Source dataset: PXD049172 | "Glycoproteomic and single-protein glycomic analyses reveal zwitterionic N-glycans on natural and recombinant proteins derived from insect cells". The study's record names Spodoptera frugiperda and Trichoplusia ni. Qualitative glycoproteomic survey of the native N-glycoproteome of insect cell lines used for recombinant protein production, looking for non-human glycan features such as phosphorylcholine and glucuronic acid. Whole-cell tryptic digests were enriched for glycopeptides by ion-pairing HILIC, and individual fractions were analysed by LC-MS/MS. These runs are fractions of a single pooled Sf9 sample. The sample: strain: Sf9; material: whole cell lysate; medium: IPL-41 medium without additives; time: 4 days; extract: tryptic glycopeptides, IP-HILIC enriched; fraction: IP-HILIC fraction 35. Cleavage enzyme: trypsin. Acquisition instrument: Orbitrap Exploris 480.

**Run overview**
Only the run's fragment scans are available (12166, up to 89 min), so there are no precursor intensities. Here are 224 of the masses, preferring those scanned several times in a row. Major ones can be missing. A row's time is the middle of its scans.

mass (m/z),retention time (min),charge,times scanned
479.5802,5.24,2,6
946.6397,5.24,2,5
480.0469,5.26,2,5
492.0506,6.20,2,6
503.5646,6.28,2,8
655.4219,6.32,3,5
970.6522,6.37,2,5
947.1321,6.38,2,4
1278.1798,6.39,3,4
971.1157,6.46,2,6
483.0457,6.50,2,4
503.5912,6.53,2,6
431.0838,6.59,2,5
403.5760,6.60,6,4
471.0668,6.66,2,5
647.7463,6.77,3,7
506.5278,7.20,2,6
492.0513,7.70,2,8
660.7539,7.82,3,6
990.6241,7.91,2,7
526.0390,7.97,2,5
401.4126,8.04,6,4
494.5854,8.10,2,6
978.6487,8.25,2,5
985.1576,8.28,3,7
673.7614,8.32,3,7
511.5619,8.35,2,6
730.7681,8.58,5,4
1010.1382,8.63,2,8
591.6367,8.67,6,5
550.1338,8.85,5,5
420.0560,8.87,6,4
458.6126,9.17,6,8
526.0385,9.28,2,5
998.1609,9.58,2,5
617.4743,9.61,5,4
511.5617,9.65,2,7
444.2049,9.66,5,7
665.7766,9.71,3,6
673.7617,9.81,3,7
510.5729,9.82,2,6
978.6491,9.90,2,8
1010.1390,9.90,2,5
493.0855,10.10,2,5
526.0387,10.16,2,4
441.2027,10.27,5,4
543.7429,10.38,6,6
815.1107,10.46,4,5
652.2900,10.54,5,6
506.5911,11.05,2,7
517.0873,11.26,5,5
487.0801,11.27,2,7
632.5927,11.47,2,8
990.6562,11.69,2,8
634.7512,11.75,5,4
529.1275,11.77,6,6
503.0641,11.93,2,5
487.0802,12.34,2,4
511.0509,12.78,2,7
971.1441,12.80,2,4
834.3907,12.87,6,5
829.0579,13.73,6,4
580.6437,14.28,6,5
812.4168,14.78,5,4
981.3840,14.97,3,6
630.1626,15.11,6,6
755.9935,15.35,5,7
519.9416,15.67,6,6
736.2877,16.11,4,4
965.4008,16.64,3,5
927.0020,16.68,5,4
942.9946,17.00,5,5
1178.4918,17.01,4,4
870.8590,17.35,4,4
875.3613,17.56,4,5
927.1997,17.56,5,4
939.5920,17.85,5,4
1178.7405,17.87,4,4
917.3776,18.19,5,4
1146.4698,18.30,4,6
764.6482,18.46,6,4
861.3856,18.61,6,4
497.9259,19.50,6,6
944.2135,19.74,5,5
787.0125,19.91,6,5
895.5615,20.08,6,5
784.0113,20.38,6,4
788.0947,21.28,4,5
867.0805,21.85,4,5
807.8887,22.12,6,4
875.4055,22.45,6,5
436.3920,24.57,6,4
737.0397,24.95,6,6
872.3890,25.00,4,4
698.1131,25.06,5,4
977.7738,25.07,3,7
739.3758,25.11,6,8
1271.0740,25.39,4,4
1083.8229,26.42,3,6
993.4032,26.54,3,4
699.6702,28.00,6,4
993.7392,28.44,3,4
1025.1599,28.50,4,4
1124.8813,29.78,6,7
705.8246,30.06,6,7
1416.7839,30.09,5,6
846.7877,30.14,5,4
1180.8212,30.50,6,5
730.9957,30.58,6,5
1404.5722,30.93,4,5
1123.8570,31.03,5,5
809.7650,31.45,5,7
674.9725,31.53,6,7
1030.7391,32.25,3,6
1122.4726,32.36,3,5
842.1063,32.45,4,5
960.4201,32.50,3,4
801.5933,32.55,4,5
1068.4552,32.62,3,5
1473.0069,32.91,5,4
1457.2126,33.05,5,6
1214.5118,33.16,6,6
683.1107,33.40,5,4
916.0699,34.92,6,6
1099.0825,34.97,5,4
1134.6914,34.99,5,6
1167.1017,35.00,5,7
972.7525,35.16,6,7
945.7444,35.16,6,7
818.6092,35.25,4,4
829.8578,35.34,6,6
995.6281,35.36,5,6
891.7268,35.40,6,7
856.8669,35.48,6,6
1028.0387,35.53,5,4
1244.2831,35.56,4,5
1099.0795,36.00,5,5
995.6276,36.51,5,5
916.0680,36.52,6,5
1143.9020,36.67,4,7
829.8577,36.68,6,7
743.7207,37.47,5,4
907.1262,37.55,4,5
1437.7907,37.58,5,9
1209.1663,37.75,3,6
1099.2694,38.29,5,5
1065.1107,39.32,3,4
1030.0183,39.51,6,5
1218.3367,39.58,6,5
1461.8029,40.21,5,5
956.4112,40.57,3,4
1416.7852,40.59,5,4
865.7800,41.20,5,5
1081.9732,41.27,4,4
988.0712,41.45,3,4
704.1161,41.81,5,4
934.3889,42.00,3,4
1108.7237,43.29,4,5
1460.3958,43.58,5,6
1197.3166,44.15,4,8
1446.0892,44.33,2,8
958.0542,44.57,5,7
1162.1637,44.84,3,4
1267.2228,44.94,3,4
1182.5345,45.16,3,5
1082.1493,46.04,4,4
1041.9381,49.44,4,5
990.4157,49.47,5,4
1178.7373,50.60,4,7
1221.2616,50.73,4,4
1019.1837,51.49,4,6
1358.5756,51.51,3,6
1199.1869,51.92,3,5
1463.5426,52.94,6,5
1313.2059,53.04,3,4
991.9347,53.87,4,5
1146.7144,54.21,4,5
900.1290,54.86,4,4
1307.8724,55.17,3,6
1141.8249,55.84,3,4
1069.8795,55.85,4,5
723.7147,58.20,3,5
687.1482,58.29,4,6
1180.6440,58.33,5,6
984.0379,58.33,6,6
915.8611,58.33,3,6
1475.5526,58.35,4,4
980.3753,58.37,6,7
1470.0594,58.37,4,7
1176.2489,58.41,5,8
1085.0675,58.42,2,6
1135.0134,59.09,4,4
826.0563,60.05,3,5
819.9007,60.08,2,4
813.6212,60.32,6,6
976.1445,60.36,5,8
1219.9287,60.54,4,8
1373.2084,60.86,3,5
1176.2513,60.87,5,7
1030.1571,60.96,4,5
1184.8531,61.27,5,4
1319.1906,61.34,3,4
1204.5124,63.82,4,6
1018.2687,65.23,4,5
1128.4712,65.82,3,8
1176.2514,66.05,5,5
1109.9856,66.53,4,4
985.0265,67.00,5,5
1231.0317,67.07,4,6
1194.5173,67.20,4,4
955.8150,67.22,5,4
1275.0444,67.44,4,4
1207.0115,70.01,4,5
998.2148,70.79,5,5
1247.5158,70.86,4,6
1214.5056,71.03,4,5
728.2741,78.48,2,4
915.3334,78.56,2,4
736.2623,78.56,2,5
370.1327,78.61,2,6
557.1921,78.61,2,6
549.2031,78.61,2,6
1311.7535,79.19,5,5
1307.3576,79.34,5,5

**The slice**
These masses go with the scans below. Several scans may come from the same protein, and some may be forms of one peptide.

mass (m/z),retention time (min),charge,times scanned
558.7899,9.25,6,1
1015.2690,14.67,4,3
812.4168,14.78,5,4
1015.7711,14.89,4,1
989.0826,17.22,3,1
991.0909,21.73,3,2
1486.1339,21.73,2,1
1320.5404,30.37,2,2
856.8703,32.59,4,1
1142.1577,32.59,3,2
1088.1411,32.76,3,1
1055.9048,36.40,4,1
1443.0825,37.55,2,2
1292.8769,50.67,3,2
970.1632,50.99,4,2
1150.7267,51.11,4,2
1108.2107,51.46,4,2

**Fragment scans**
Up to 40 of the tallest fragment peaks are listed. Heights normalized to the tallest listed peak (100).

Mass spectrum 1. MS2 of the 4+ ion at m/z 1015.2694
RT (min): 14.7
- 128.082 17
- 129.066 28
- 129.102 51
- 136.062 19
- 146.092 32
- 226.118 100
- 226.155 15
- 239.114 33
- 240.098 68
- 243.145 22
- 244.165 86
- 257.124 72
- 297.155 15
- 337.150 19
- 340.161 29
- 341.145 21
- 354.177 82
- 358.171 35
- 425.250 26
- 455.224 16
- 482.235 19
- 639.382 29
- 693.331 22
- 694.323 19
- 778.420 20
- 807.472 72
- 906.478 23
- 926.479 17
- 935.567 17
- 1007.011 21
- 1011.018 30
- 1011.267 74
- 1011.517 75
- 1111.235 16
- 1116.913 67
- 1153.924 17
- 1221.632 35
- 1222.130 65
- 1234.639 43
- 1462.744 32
Best match: unassigned

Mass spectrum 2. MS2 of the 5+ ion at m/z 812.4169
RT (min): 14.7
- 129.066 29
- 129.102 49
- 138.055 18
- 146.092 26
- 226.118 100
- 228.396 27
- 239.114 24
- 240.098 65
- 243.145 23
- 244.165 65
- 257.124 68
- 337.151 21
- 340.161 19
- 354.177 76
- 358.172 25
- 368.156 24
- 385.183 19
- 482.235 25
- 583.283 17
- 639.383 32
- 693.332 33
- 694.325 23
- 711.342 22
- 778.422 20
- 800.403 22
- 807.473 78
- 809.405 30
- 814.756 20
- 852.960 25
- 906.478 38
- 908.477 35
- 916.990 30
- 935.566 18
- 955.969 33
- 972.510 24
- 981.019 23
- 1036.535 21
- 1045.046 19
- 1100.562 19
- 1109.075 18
Best match: QQTPQQPQAKPQQQPQQQQQQ(deam)QQQQQKPAPVAQPK (0.15); alternatively QQTPQQPQAKPQQQPQQQQQQQQ(deam)QQQKPAPVAQPK (0.15); alternatively QQTPQQPQAKPQQQPQQQQQQQ(deam)QQQQKPAPVAQPK (0.15); alternatively QQTPQQPQAKPQQQPQQQQQQQQQ(deam)QQKPAPVAQPK (0.10)
The site of the modification is ambiguous.
From: Hrp65 protein (LOC118265462, A0A9R0CYV3), if the peptide is right
Ions assigned, assuming the first: 129.102 -> y1-H2O, 226.118 -> internal-PQ, 239.114 -> b2-H2O, 240.098 -> b2-NH3, 244.165 -> y2, 257.124 -> b2, 340.161 -> b3-H2O, 354.177 -> internal-PQQ, 358.172 -> b3, 385.183 -> internal-QQQ, 482.235 -> internal-QQPQ, 583.283 -> b5, 639.383 -> y6, 693.332 -> b6-H2O, 711.342 -> b6, 800.403 -> b14-NH3(2+), 807.473 -> y8, 814.756 -> y21(3+), 852.960 -> y15(2+), 908.477 -> y16-NH3(2+), 916.990 -> y16(2+), 935.566 -> y9, 972.510 -> y17-NH3(2+), 981.019 -> y17(2+), 1036.535 -> y18-NH3(2+), 1045.046 -> y18(2+), 1100.562 -> y19-NH3(2+), 1109.075 -> y19(2+)

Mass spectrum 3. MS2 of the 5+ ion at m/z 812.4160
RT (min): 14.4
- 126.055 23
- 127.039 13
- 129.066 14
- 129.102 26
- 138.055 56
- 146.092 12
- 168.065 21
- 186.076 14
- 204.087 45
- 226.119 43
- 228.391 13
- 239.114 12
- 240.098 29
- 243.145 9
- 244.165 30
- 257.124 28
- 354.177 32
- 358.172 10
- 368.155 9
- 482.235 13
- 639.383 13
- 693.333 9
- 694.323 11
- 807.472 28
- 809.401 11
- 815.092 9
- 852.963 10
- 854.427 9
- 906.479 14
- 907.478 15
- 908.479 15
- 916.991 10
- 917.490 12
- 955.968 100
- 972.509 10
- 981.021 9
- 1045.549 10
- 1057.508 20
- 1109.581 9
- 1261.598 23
Best match: not identified

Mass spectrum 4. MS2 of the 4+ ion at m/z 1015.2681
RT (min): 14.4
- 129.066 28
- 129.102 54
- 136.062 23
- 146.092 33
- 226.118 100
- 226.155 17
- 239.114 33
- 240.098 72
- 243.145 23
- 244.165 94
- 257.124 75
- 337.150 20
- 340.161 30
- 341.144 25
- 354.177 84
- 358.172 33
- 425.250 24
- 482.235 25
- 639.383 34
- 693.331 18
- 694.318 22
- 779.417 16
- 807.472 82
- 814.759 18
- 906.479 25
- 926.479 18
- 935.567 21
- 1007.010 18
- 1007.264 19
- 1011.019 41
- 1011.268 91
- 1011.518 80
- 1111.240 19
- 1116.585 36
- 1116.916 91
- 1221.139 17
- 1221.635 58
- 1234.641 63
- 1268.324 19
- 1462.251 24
Best match: QQTPQQPQAKPQQQPQ(deam)QQQQQQQQQQKPAPVAQPK (0.05); alternatively QQTPQQPQAKPQ(deam)QQPQQQQQQQQQQQKPAPVAQPK (0.05); alternatively QQTPQQPQAKPQQQ(deam)PQQQQQQQQQQQKPAPVAQPK (0.05); alternatively QQTPQQPQAKPQQ(deam)QPQQQQQQQQQQQKPAPVAQPK (0.05)
The site of the modification is ambiguous.
From: Hrp65 protein (LOC118265462, A0A9R0CYV3), if the peptide is right
Ions assigned, assuming the first: 129.102 -> y1-H2O, 226.118 -> internal-PQ, 226.155 -> y2-H2O, 239.114 -> b2-H2O, 240.098 -> b2-NH3, 244.165 -> y2, 257.124 -> b2, 340.161 -> b3-H2O, 341.144 -> b3-NH3, 354.177 -> internal-PQQ, 358.172 -> b3, 425.250 -> y4-H2O, 482.235 -> internal-QQPQ, 639.383 -> y6, 693.331 -> b6-H2O, 694.318 -> b6-NH3, 807.472 -> y8, 814.759 -> y21(3+), 935.567 -> y9, 1011.019 -> precursor-NH3(4+), 1011.268 -> precursor-NH3(4+) isotope, 1011.518 -> precursor-NH3(4+) 2nd isotope, 1116.585 -> y29(3+), 1116.916 -> y29(3+) isotope, 1221.635 -> y21(2+), 1462.251 -> y25(2+)

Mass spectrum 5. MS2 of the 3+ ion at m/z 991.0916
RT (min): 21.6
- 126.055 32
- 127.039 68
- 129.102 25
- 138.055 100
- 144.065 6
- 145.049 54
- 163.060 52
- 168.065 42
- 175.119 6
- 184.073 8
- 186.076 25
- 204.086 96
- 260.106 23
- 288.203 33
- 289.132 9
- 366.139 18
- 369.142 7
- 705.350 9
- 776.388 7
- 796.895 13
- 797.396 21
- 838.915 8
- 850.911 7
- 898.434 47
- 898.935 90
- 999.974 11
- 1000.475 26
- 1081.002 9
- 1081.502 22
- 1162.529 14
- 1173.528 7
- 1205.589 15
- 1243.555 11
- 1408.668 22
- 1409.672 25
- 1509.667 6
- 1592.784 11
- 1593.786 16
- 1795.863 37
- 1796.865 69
Best match: VC(cam)KPFAN(HexNAc2Hex6)ASTNDIR (0.90)
From: SFRICE_002992 (SFRICE_002992, A0A2H1VNZ5)
Ions assigned: 138.055 -> HexNAc fragment oxonium, 144.065 -> HexNAc fragment oxonium, 168.065 -> HexNAc-2H2O oxonium, 175.119 -> y1, 186.076 -> HexNAc-H2O oxonium, 204.086 -> HexNAc oxonium, 260.106 -> b2, 288.203 -> y2, 289.132 -> internal-C(cam)K, 366.139 -> HexHexNAc oxonium, 705.350 -> y6, 776.388 -> y7, 796.895 -> Y0(2+), 797.396 -> Y0(2+) isotope, 898.434 -> Y1(2+), 898.935 -> Y1(2+) isotope, 999.974 -> Y2(2+), 1000.475 -> Y2(2+) isotope, 1081.002 -> Y3(2+), 1081.502 -> Y3(2+) isotope, 1173.528 -> b11-NH3, 1205.589 -> y11, 1592.784 -> Y0, 1593.786 -> Y0 isotope, 1795.863 -> Y1, 1796.865 -> Y1 isotope

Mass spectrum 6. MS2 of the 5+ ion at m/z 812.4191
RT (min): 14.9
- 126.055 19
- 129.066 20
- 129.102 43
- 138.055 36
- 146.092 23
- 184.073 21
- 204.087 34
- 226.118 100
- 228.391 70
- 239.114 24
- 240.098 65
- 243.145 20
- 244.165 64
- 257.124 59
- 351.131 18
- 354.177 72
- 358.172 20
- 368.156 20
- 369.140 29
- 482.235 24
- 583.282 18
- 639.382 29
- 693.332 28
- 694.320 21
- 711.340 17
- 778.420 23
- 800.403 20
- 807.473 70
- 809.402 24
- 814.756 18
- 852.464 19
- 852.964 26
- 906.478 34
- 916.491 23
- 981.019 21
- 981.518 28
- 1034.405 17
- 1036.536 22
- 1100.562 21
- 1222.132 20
Best match: QQTPQQPQAKPQQQPQQQQQQQQQQQKPAPVAQPK selected as M+1 (0.40); alternatively QQTPQQPQAKPQQQ(deam)PQQQQQQQQQQQKPAPVAQPK (0.10); alternatively QQTPQQPQAKPQ(deam)QQPQQQQQQQQQQQKPAPVAQPK (0.10); alternatively QQTPQQPQAKPQQ(deam)QPQQQQQQQQQQQKPAPVAQPK (0.10)
From: Hrp65 protein (LOC118265462, A0A9R0CYV3), if the peptide is right
Ions assigned, assuming the first: 129.102 -> y1-H2O, 239.114 -> b2-H2O, 240.098 -> b2-NH3, 244.165 -> y2, 257.124 -> b2, 354.177 -> internal-PQQ, 358.172 -> b3, 482.235 -> internal-QQPQ, 583.282 -> b5, 639.382 -> y6, 693.332 -> b6-H2O, 694.320 -> b6-NH3, 711.340 -> b6, 800.403 -> b14-NH3(2+), 807.473 -> y8, 852.464 -> y15(2+), 852.964 -> y15(2+) isotope, 916.491 -> y16(2+)

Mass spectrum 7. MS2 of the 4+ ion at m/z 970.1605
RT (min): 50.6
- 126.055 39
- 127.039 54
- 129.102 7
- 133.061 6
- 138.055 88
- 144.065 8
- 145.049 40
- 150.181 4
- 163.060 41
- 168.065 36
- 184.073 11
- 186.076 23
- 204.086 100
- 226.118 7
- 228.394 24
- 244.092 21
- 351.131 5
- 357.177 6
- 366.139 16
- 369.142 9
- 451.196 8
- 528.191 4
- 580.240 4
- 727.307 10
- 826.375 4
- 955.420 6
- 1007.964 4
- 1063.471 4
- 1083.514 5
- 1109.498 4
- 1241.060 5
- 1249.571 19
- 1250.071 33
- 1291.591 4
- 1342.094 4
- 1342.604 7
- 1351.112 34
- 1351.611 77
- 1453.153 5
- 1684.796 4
Best match: DQLQSN(HexNAc2Hex6)ETQEELKEVFEGSC(cam)K selected as M+1 (0.90)
From: Pulmonary surfactant-associated protein B (LOC118265213, A0A9R0EA71)
Ions assigned: 129.102 -> y1-H2O, 138.055 -> HexNAc fragment oxonium, 144.065 -> HexNAc fragment oxonium, 168.065 -> HexNAc-2H2O oxonium, 186.076 -> HexNAc-H2O oxonium, 204.086 -> HexNAc oxonium, 244.092 -> b2, 357.177 -> b3, 366.139 -> HexHexNAc oxonium, 451.196 -> y4, 528.191 -> Hex2HexNAc oxonium, 580.240 -> y5, 727.307 -> y6, 826.375 -> y7, 955.420 -> y8, 1083.514 -> y9, 1249.571 -> Y0(2+), 1250.071 -> Y0(2+) isotope, 1351.112 -> Y1(2+), 1351.611 -> Y1(2+) isotope

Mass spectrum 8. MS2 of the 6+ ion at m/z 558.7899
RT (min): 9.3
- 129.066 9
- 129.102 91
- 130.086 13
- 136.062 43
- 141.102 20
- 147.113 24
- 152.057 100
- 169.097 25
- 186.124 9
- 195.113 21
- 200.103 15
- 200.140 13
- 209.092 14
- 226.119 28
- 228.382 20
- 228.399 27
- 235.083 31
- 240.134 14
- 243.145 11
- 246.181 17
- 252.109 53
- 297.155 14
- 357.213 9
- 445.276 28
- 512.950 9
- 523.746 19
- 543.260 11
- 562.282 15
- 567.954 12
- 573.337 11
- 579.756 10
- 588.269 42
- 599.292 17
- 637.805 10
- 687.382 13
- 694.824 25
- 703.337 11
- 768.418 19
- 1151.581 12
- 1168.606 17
Best match: NHGQGGQRPNEVNKPAQPAAKPQQQNQAQVK (0.90)
From: Hrp65 protein (LOC118265462, A0A9R0CYV3)
Ions assigned: 129.102 -> y1-H2O, 130.086 -> y1-NH3, 141.102 -> internal-PA-CO, 147.113 -> y1, 169.097 -> internal-PA, 200.103 -> internal-AQ, 200.140 -> internal-AK, 226.119 -> internal-QP, 235.083 -> b2-NH3, 240.134 -> internal-PAA, 243.145 -> internal-NK, 246.181 -> y2, 252.109 -> b2, 297.155 -> internal-PAQ, 357.213 -> y3-NH3, 445.276 -> y4, 523.746 -> b10(2+), 562.282 -> b16(3+), 573.337 -> y5, 579.756 -> b11-NH3(2+), 588.269 -> b11(2+), 637.805 -> b12(2+), 687.382 -> y6, 694.824 -> b13(2+), 768.418 -> y14(2+), 1151.581 -> y10-NH3, 1168.606 -> y10

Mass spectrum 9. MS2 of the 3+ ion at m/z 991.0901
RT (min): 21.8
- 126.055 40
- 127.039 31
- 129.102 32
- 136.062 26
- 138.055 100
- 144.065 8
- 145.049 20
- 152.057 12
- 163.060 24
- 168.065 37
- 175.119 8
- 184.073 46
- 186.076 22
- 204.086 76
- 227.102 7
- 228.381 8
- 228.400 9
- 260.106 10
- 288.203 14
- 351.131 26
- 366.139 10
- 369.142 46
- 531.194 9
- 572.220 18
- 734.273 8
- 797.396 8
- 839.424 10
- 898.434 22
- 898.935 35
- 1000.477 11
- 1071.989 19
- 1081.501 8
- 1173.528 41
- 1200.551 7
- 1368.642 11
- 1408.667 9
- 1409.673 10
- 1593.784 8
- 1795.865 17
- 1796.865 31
Best match: no peptide assigned

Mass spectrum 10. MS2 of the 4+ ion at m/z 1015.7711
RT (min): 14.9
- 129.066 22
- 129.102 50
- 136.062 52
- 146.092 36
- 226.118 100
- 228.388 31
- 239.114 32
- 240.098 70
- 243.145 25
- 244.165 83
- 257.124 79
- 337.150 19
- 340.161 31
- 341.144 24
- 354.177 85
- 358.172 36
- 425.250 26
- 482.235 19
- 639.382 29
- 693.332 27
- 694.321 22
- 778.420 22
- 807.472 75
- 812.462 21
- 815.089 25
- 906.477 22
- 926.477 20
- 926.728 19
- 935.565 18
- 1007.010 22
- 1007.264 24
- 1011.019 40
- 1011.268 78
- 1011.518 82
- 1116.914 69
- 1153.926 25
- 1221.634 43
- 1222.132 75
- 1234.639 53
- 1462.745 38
Best match: unknown

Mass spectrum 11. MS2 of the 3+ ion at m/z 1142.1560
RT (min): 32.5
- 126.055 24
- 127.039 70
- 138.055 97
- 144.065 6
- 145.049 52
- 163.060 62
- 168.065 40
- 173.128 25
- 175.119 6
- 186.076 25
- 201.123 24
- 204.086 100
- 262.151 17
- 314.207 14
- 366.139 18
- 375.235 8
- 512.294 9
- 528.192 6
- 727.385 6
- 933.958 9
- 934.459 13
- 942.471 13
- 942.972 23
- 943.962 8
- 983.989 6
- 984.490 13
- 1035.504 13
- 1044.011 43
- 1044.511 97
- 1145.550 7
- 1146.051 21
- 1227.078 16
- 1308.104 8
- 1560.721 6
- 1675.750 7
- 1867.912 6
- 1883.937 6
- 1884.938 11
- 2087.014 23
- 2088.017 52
Best match: TVIVDNNTWNNTHISR plus an N-glycan of composition HexNAc2Hex7 (+1540.529 Da), site not determined (0.90)
From: Dolichyl-diphosphooligosaccharide--protein glycosyltransferase subunit STT3A (LOC118262609, A0A2H1VSY6)
Ions assigned: 138.055 -> HexNAc fragment oxonium, 144.065 -> HexNAc fragment oxonium, 168.065 -> HexNAc-2H2O oxonium, 173.128 -> a2, 175.119 -> y1, 186.076 -> HexNAc-H2O oxonium, 201.123 -> b2, 204.086 -> HexNAc oxonium, 262.151 -> y2, 314.207 -> b3, 366.139 -> HexHexNAc oxonium, 375.235 -> y3, 512.294 -> y4, 528.192 -> Hex2HexNAc oxonium, 727.385 -> y6, 942.471 -> Y0(2+), 942.972 -> Y0(2+) isotope, 1044.011 -> Y1(2+), 1044.511 -> Y1(2+) isotope, 1145.550 -> Y2(2+), 1883.937 -> Y0, 1884.938 -> Y0 isotope, 2087.014 -> Y1, 2088.017 -> Y1 isotope

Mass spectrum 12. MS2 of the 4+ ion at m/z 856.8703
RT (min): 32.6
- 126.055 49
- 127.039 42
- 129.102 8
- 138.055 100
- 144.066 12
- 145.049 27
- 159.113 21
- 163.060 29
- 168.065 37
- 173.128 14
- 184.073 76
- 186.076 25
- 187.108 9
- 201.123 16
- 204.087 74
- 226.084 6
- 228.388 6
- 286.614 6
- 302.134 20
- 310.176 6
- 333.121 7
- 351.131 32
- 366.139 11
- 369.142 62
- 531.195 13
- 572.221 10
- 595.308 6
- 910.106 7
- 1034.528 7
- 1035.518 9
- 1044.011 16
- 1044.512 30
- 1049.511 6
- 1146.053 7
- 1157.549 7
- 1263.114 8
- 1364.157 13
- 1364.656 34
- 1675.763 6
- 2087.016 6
Best match: unassigned

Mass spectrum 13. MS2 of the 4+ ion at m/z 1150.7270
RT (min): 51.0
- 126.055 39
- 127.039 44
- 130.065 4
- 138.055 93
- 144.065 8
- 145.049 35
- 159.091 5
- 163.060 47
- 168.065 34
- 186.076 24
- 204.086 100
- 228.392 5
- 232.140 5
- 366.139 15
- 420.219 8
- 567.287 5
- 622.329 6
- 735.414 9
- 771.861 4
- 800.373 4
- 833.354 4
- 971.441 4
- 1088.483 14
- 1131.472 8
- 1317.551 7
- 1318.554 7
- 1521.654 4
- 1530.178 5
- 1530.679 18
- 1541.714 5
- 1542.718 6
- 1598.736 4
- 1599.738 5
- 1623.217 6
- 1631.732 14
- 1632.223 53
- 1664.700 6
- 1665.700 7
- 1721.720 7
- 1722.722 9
Best match: unassigned

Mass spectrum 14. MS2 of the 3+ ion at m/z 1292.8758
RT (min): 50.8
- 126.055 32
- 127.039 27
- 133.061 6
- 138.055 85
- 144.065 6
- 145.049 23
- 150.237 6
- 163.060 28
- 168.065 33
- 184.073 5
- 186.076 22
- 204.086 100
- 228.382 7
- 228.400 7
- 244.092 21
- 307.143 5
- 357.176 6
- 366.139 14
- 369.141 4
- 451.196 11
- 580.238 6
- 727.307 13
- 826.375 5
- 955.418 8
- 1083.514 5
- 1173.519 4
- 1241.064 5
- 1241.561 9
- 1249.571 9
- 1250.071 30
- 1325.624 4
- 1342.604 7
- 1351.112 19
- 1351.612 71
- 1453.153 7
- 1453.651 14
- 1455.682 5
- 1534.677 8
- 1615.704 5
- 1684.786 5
Best match: DQLQSN(HexNAc2Hex6)ETQEELKEVFEGSC(cam)K (0.90)
From: Pulmonary surfactant-associated protein B (LOC118265213, A0A9R0EA71)
Ions assigned: 138.055 -> HexNAc fragment oxonium, 144.065 -> HexNAc fragment oxonium, 168.065 -> HexNAc-2H2O oxonium, 186.076 -> HexNAc-H2O oxonium, 204.086 -> HexNAc oxonium, 244.092 -> b2, 307.143 -> y2, 357.176 -> b3, 366.139 -> HexHexNAc oxonium, 451.196 -> y4, 580.238 -> y5, 727.307 -> y6, 826.375 -> y7, 955.418 -> y8, 1083.514 -> y9, 1249.571 -> Y0(2+), 1351.112 -> Y1(2+)

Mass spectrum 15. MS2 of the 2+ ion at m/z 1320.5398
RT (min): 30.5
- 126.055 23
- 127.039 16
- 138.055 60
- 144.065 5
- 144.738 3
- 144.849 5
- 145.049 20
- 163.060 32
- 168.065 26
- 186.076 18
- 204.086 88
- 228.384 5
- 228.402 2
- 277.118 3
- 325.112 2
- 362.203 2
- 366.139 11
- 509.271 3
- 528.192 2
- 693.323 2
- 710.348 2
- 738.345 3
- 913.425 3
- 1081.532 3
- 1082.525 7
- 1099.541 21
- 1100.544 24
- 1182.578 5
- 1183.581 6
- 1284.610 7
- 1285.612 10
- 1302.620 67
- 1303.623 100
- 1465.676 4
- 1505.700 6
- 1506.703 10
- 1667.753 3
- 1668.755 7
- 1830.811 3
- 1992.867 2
Best match: EFISN(HexNAc2Hex7)FTNK (0.90)
From: Thioredoxin domain-containing protein 11 (LOC118264416, A0A9R0F581)
Ions assigned: 138.055 -> HexNAc fragment oxonium, 144.065 -> HexNAc fragment oxonium, 168.065 -> HexNAc-2H2O oxonium, 186.076 -> HexNAc-H2O oxonium, 204.086 -> HexNAc oxonium, 277.118 -> b2, 362.203 -> y3, 366.139 -> HexHexNAc oxonium, 509.271 -> y4, 528.192 -> Hex2HexNAc oxonium, 693.323 -> y6-NH3, 710.348 -> y6, 738.345 -> b6, 1099.541 -> Y0, 1100.544 -> Y0 isotope, 1302.620 -> Y1, 1303.623 -> Y1 isotope, 1505.700 -> Y2, 1506.703 -> Y2 isotope, 1667.753 -> Y3

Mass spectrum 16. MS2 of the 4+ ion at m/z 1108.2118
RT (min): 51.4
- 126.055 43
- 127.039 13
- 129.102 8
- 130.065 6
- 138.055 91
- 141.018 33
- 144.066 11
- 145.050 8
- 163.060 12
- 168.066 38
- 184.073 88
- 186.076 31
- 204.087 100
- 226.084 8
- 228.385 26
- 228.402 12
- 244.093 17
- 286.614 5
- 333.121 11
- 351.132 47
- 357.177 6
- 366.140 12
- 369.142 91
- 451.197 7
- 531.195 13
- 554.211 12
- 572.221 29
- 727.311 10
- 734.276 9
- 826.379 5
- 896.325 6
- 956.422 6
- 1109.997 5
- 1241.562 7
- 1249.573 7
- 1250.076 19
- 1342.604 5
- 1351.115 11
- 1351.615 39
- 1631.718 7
Best match: DQLQSNETQEELKEVFEGSC(cam)K, glycosylated (about 1931 Da of glycan, composition uncertain), taking the precursor as the M+1 isotope peak (0.90)
From: Pulmonary surfactant-associated protein B (LOC118265213, A0A9R0EA71)
Ions assigned: 129.102 -> y1-H2O, 138.055 -> HexNAc fragment oxonium, 144.066 -> HexNAc fragment oxonium, 168.066 -> HexNAc-2H2O oxonium, 186.076 -> HexNAc-H2O oxonium, 204.087 -> HexNAc oxonium, 226.084 -> b2-H2O, 244.093 -> b2, 357.177 -> b3, 366.140 -> HexHexNAc oxonium, 451.197 -> y4, 727.311 -> y6, 826.379 -> y7, 1249.573 -> Y0(2+), 1250.076 -> Y0(2+) isotope, 1351.115 -> Y1(2+)

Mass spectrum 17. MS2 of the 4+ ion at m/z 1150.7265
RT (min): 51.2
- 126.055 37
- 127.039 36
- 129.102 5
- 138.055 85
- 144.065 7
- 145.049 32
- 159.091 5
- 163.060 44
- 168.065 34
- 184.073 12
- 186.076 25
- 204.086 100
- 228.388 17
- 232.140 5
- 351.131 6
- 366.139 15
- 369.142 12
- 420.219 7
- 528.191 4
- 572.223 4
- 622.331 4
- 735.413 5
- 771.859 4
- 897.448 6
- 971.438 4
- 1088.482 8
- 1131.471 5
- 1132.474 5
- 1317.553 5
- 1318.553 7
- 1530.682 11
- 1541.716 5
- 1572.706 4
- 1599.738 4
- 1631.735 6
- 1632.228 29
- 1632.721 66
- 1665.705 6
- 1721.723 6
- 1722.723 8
Best match: not identified

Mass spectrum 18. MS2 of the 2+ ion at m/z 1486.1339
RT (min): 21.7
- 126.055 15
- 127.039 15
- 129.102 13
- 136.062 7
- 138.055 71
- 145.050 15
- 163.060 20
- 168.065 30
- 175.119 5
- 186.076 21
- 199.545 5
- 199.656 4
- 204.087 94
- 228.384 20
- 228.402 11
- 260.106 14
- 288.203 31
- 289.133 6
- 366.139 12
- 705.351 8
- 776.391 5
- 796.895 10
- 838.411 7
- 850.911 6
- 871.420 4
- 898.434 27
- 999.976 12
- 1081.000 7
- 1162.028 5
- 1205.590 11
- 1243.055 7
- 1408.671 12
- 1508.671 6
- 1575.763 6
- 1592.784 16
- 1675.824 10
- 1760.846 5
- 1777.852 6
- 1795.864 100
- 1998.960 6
Best match: VC(cam)KPFAN(HexNAc2Hex6)ASTNDIR (0.90)
From: SFRICE_002992 (SFRICE_002992, A0A2H1VNZ5)
Ions assigned: 138.055 -> HexNAc fragment oxonium, 168.065 -> HexNAc-2H2O oxonium, 175.119 -> y1, 186.076 -> HexNAc-H2O oxonium, 204.087 -> HexNAc oxonium, 260.106 -> b2, 288.203 -> y2, 289.133 -> internal-C(cam)K, 366.139 -> HexHexNAc oxonium, 705.351 -> y6, 776.391 -> y7, 796.895 -> Y0(2+), 871.420 -> b8-NH3, 898.434 -> Y1(2+), 999.976 -> Y2(2+), 1081.000 -> Y3(2+), 1162.028 -> Y4(2+), 1205.590 -> y11, 1243.055 -> Y5(2+), 1592.784 -> Y0, 1795.864 -> Y1

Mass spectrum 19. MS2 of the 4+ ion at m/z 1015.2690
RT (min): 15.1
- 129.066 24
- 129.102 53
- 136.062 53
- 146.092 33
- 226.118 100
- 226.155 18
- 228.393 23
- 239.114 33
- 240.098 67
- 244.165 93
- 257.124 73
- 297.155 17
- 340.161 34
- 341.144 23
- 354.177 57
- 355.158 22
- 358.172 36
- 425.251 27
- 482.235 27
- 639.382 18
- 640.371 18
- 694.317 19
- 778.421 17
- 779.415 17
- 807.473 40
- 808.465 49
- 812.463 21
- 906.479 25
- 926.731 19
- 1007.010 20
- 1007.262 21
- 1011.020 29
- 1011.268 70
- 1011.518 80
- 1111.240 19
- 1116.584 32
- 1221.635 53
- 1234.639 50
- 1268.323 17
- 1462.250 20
Best match: no reliable match

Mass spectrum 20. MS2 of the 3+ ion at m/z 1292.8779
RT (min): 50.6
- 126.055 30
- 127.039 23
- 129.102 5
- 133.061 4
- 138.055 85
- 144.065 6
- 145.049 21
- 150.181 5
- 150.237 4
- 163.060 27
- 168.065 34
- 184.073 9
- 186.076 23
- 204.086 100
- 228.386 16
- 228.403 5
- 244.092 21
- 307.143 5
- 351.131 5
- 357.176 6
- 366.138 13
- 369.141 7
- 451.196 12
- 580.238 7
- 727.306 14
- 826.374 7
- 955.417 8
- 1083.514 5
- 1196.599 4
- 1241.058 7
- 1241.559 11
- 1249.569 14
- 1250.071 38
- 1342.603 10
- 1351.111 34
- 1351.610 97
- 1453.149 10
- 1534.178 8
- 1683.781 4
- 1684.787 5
Best match: DQLQSN(HexNAc2Hex6)ETQEELKEVFEGSC(cam)K (0.90)
From: Pulmonary surfactant-associated protein B (LOC118265213, A0A9R0EA71)
Ions assigned: 129.102 -> y1-H2O, 138.055 -> HexNAc fragment oxonium, 144.065 -> HexNAc fragment oxonium, 168.065 -> HexNAc-2H2O oxonium, 186.076 -> HexNAc-H2O oxonium, 204.086 -> HexNAc oxonium, 244.092 -> b2, 307.143 -> y2, 357.176 -> b3, 366.138 -> HexHexNAc oxonium, 451.196 -> y4, 580.238 -> y5, 727.306 -> y6, 826.374 -> y7, 955.417 -> y8, 1083.514 -> y9, 1196.599 -> y10, 1249.569 -> Y0(2+), 1250.071 -> Y0(2+) isotope, 1351.111 -> Y1(2+), 1351.610 -> Y1(2+) isotope, 1683.781 -> y14, 1684.787 -> y14 isotope

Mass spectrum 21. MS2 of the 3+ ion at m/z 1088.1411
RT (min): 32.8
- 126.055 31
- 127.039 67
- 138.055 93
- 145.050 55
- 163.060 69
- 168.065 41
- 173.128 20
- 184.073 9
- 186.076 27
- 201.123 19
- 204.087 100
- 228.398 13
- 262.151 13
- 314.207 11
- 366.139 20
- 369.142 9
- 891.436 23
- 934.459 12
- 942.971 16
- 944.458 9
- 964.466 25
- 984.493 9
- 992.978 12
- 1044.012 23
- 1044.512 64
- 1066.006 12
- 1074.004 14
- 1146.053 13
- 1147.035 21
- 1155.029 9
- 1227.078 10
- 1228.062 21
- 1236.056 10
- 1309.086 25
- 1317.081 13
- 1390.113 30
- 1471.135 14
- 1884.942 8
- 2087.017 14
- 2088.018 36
Best match: unknown

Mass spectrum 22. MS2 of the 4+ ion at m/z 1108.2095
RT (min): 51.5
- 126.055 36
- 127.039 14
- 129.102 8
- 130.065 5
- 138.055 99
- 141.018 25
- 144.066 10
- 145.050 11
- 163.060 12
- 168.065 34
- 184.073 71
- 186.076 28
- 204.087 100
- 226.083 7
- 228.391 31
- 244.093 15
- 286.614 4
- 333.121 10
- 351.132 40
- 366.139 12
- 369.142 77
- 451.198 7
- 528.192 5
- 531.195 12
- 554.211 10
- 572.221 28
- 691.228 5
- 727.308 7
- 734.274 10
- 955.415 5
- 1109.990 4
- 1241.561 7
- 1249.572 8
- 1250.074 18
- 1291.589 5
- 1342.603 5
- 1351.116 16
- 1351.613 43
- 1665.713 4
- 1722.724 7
Best match: DQLQSNETQEELKEVFEGSC(cam)K carrying about 1931 Da of N-glycan of unsettled composition, taking the precursor as the M+1 isotope peak (0.90)
From: Pulmonary surfactant-associated protein B (LOC118265213, A0A9R0EA71)
Ions assigned: 129.102 -> y1-H2O, 138.055 -> HexNAc fragment oxonium, 144.066 -> HexNAc fragment oxonium, 168.065 -> HexNAc-2H2O oxonium, 186.076 -> HexNAc-H2O oxonium, 204.087 -> HexNAc oxonium, 226.083 -> b2-H2O, 244.093 -> b2, 366.139 -> HexHexNAc oxonium, 451.198 -> y4, 528.192 -> Hex2HexNAc oxonium, 727.308 -> y6, 955.415 -> y8, 1249.572 -> Y0(2+), 1250.074 -> Y0(2+) isotope, 1351.116 -> Y1(2+), 1351.613 -> Y1(2+) isotope

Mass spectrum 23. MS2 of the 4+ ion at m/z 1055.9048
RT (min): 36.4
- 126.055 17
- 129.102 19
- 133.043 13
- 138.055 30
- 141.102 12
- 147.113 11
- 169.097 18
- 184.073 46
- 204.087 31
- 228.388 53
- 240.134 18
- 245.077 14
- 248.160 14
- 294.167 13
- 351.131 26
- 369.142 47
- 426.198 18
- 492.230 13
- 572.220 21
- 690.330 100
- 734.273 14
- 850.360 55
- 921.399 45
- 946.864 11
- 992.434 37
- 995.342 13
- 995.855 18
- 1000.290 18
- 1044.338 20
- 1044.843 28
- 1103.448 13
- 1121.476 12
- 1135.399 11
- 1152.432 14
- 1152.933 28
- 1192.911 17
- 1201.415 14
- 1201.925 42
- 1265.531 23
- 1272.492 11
Best match: HRS(ph)S(ph)GGEEPHS(ph)DVEVEDISNPAAADEGSEAAC(cam)PTDETK (0.80)
From: Histone-lysine N-methyltransferase EHMT1 isoform X1 (LOC118262757, A0A9R0DTV4), if the peptide is right
Ions assigned: 129.102 -> y1-H2O, 133.043 -> immonium C(cam), 141.102 -> internal-PA-CO, 147.113 -> y1, 169.097 -> internal-PA, 240.134 -> internal-PAA, 245.077 -> internal-ED, 248.160 -> y2, 294.167 -> b2, 426.198 -> internal-PAAAD, 492.230 -> y4, 690.330 -> y6, 850.360 -> y7, 921.399 -> y8, 992.434 -> y9, 1000.290 -> b8, 1044.338 -> b17(2+), 1044.843 -> b17(2+) isotope, 1121.476 -> y10, 1135.399 -> b19-H2O(2+), 1152.432 -> b20-H3PO4(2+), 1152.933 -> b20-H3PO4(2+) isotope, 1192.911 -> b20-NH3(2+), 1201.415 -> b20(2+), 1265.531 -> y12

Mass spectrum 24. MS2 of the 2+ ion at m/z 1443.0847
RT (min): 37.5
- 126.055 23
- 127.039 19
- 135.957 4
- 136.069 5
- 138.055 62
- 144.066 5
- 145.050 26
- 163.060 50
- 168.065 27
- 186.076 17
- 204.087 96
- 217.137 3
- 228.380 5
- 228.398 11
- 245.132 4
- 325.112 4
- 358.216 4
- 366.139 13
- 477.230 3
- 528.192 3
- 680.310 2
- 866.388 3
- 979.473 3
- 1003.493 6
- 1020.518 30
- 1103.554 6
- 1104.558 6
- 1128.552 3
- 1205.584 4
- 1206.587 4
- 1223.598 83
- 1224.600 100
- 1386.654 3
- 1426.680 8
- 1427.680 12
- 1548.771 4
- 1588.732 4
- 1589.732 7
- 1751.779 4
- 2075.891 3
Best match: LMLWN(HexNAc2Hex9)DTK (0.90)
From: Thioredoxin domain-containing protein 11 (LOC118264416, A0A9R0F581)
Ions assigned: 138.055 -> HexNAc fragment oxonium, 144.066 -> HexNAc fragment oxonium, 168.065 -> HexNAc-2H2O oxonium, 186.076 -> HexNAc-H2O oxonium, 204.087 -> HexNAc oxonium, 217.137 -> a2, 245.132 -> b2, 358.216 -> b3, 366.139 -> HexHexNAc oxonium, 477.230 -> y4, 528.192 -> Hex2HexNAc oxonium, 1020.518 -> Y0, 1223.598 -> Y1, 1224.600 -> Y1 isotope, 1426.680 -> Y2, 1427.680 -> Y2 isotope, 1588.732 -> Y3, 1589.732 -> Y3 isotope

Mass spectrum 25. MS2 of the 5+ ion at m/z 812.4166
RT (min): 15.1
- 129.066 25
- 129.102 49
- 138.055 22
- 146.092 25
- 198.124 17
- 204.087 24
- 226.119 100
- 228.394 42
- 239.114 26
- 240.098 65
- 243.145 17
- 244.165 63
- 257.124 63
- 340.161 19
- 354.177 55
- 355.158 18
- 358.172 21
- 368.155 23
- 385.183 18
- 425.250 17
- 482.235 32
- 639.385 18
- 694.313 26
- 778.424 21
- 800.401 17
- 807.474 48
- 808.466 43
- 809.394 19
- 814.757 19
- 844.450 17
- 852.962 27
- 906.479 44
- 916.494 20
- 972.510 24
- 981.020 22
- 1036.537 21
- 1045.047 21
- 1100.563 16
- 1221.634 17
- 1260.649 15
Best match: QQTPQQPQAKPQQQPQQQQ(deam)QQQQQQQKPAPVAQPK (0.25); alternatively QQTPQQPQAKPQQQPQQQQQQ(deam)QQQQQKPAPVAQPK (0.10); alternatively QQTPQQPQAKPQQQPQQQQQQQQQQ(deam)QKPAPVAQPK (0.10); alternatively QQTPQQPQAKPQQQPQQQQQQQQ(deam)QQQKPAPVAQPK (0.10)
The site of the modification is ambiguous.
From: Hrp65 protein (LOC118265462, A0A9R0CYV3), if the peptide is right
Ions assigned, assuming the first: 129.102 -> y1-H2O, 198.124 -> internal-PQ-CO, 226.119 -> internal-PQ, 239.114 -> b2-H2O, 240.098 -> b2-NH3, 244.165 -> y2, 257.124 -> b2, 340.161 -> b3-H2O, 354.177 -> internal-PQQ, 358.172 -> b3, 385.183 -> internal-QQQ, 425.250 -> y4-H2O, 482.235 -> internal-QQPQ, 639.385 -> y6, 694.313 -> b6-NH3, 800.401 -> b14-NH3(2+), 807.474 -> y8, 814.757 -> y21(3+), 916.494 -> y16(2+), 972.510 -> y17-NH3(2+), 981.020 -> y17(2+), 1036.537 -> y18-NH3(2+), 1045.047 -> y18(2+), 1100.563 -> y19-NH3(2+), 1221.634 -> y21(2+)

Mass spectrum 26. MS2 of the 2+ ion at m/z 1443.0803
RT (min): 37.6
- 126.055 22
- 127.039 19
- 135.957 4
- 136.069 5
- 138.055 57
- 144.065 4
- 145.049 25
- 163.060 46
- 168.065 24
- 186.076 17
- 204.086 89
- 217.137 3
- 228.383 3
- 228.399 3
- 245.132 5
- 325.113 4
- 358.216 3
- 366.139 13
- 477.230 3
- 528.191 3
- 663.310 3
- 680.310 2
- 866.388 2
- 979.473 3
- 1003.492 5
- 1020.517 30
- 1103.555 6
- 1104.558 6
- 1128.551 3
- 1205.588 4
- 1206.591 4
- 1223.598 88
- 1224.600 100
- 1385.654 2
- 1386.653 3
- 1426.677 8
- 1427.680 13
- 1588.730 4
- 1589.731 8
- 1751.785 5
Best match: LMLWN(HexNAc2Hex9)DTK (0.90)
From: Thioredoxin domain-containing protein 11 (LOC118264416, A0A9R0F581)
Ions assigned: 138.055 -> HexNAc fragment oxonium, 144.065 -> HexNAc fragment oxonium, 168.065 -> HexNAc-2H2O oxonium, 186.076 -> HexNAc-H2O oxonium, 204.086 -> HexNAc oxonium, 217.137 -> a2, 245.132 -> b2, 358.216 -> b3, 366.139 -> HexHexNAc oxonium, 477.230 -> y4, 528.191 -> Hex2HexNAc oxonium, 663.310 -> y5, 1020.517 -> Y0, 1223.598 -> Y1, 1224.600 -> Y1 isotope, 1426.677 -> Y2, 1427.680 -> Y2 isotope, 1588.730 -> Y3, 1589.731 -> Y3 isotope

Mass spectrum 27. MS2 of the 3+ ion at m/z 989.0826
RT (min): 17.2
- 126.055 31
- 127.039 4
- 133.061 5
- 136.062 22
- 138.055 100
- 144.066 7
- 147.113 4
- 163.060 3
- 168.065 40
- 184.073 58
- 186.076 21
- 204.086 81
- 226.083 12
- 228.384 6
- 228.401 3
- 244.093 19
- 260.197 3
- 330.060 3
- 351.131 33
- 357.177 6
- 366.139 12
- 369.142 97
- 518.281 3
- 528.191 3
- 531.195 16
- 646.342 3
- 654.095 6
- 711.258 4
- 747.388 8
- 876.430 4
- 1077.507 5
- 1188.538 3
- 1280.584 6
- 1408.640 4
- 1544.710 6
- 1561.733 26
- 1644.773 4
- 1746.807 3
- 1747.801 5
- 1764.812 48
Best match: DQLQSN(HexNAc3Hex4Fuc1)ETQEELK (0.90)
From: Pulmonary surfactant-associated protein B (LOC118265213, A0A9R0EA71)
Ions assigned: 138.055 -> HexNAc fragment oxonium, 144.066 -> HexNAc fragment oxonium, 147.113 -> y1, 168.065 -> HexNAc-2H2O oxonium, 186.076 -> HexNAc-H2O oxonium, 204.086 -> HexNAc oxonium, 226.083 -> b2-H2O, 244.093 -> b2, 260.197 -> y2, 357.177 -> b3, 366.139 -> HexHexNAc oxonium, 518.281 -> y4, 528.191 -> Hex2HexNAc oxonium, 646.342 -> y5, 747.388 -> y6, 876.430 -> y7, 1077.507 -> y9, 1188.538 -> y10-NH3, 1561.733 -> Y0, 1764.812 -> Y1

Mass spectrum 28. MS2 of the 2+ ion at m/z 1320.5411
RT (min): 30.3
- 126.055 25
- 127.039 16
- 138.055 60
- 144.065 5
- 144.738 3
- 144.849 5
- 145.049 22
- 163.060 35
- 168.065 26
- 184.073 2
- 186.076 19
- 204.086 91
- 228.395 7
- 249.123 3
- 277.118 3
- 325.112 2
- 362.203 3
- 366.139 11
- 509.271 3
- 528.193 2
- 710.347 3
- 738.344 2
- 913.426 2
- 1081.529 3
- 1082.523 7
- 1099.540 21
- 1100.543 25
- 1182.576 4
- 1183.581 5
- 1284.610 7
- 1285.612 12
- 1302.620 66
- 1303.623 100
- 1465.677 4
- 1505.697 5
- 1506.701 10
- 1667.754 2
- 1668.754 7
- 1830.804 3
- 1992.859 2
Best match: EFISN(HexNAc2Hex7)FTNK (0.90)
From: Thioredoxin domain-containing protein 11 (LOC118264416, A0A9R0F581)
Ions assigned: 138.055 -> HexNAc fragment oxonium, 144.065 -> HexNAc fragment oxonium, 168.065 -> HexNAc-2H2O oxonium, 186.076 -> HexNAc-H2O oxonium, 204.086 -> HexNAc oxonium, 249.123 -> a2, 277.118 -> b2, 362.203 -> y3, 366.139 -> HexHexNAc oxonium, 509.271 -> y4, 528.193 -> Hex2HexNAc oxonium, 710.347 -> y6, 738.344 -> b6, 1099.540 -> Y0, 1100.543 -> Y0 isotope, 1302.620 -> Y1, 1303.623 -> Y1 isotope, 1505.697 -> Y2, 1667.754 -> Y3

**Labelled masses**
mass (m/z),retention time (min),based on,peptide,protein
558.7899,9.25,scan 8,NHGQGGQRPNEVNKPAQPAAKPQQQNQAQVK,Hrp65 protein (A0A9R0CYV3)
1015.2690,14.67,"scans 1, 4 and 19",QQTPQQPQAKPQQQPQ(deam)QQQQQQQQQQKPAPVAQPK (only a guess),"Hrp65 protein (A0A9R0CYV3), if the peptide is right"
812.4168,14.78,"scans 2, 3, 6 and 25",QQTPQQPQAKPQQQPQQQQQQQQQQQKPAPVAQPK selected as M+1 (only a guess),"Hrp65 protein (A0A9R0CYV3), if the peptide is right"
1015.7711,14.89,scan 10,unlabelled,-
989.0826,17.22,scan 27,DQLQSN(HexNAc3Hex4Fuc1)ETQEELK,Pulmonary surfactant-associated protein B (A0A9R0EA71)
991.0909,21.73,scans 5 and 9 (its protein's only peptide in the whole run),VC(cam)KPFAN(HexNAc2Hex6)ASTNDIR,SFRICE_002992 (A0A2H1VNZ5) (rests on one peptide)
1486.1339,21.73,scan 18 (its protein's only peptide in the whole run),VC(cam)KPFAN(HexNAc2Hex6)ASTNDIR,SFRICE_002992 (A0A2H1VNZ5) (rests on one peptide)
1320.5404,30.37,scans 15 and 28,EFISN(HexNAc2Hex7)FTNK,Thioredoxin domain-containing protein 11 (A0A9R0F581)
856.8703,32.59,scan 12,unlabelled,-
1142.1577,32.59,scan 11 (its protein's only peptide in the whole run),"TVIVDNNTWNNTHISR plus an N-glycan of composition HexNAc2Hex7 (+1540.529 Da), site not determined",Dolichyl-diphosphooligosaccharide--protein glycosyltransferase subunit STT3A (A0A2H1VSY6) (rests on one peptide)
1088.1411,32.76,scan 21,unlabelled,-
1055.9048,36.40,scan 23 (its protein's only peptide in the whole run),HRS(ph)S(ph)GGEEPHS(ph)DVEVEDISNPAAADEGSEAAC(cam)PTDETK (uncertain),"Histone-lysine N-methyltransferase EHMT1 isoform X1 (A0A9R0DTV4), if the peptide is right (rests on one peptide)"
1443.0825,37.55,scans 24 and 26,LMLWN(HexNAc2Hex9)DTK,Thioredoxin domain-containing protein 11 (A0A9R0F581)
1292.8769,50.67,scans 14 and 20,DQLQSN(HexNAc2Hex6)ETQEELKEVFEGSC(cam)K,Pulmonary surfactant-associated protein B (A0A9R0EA71)
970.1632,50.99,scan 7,DQLQSN(HexNAc2Hex6)ETQEELKEVFEGSC(cam)K selected as M+1,Pulmonary surfactant-associated protein B (A0A9R0EA71)
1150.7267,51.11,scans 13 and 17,unlabelled,-
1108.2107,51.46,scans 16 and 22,"DQLQSNETQEELKEVFEGSC(cam)K with an N-glycan of about 1931 Da, composition not settled, taking the precursor as the M+1 isotope peak",Pulmonary surfactant-associated protein B (A0A9R0EA71)

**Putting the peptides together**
- Scans 7, 14, 16, 20, 22 and 27: 2 peptides of Pulmonary surfactant-associated protein B (LOC118265213, A0A9R0EA71). These scans cover residues 229-249 of its 978 residues.
- Scans 15, 24, 26 and 28: 2 peptides of Thioredoxin domain-containing protein 11 (LOC118264416, A0A9R0F581). These scans cover residues 276-283 and 631-639 of its 904 residues.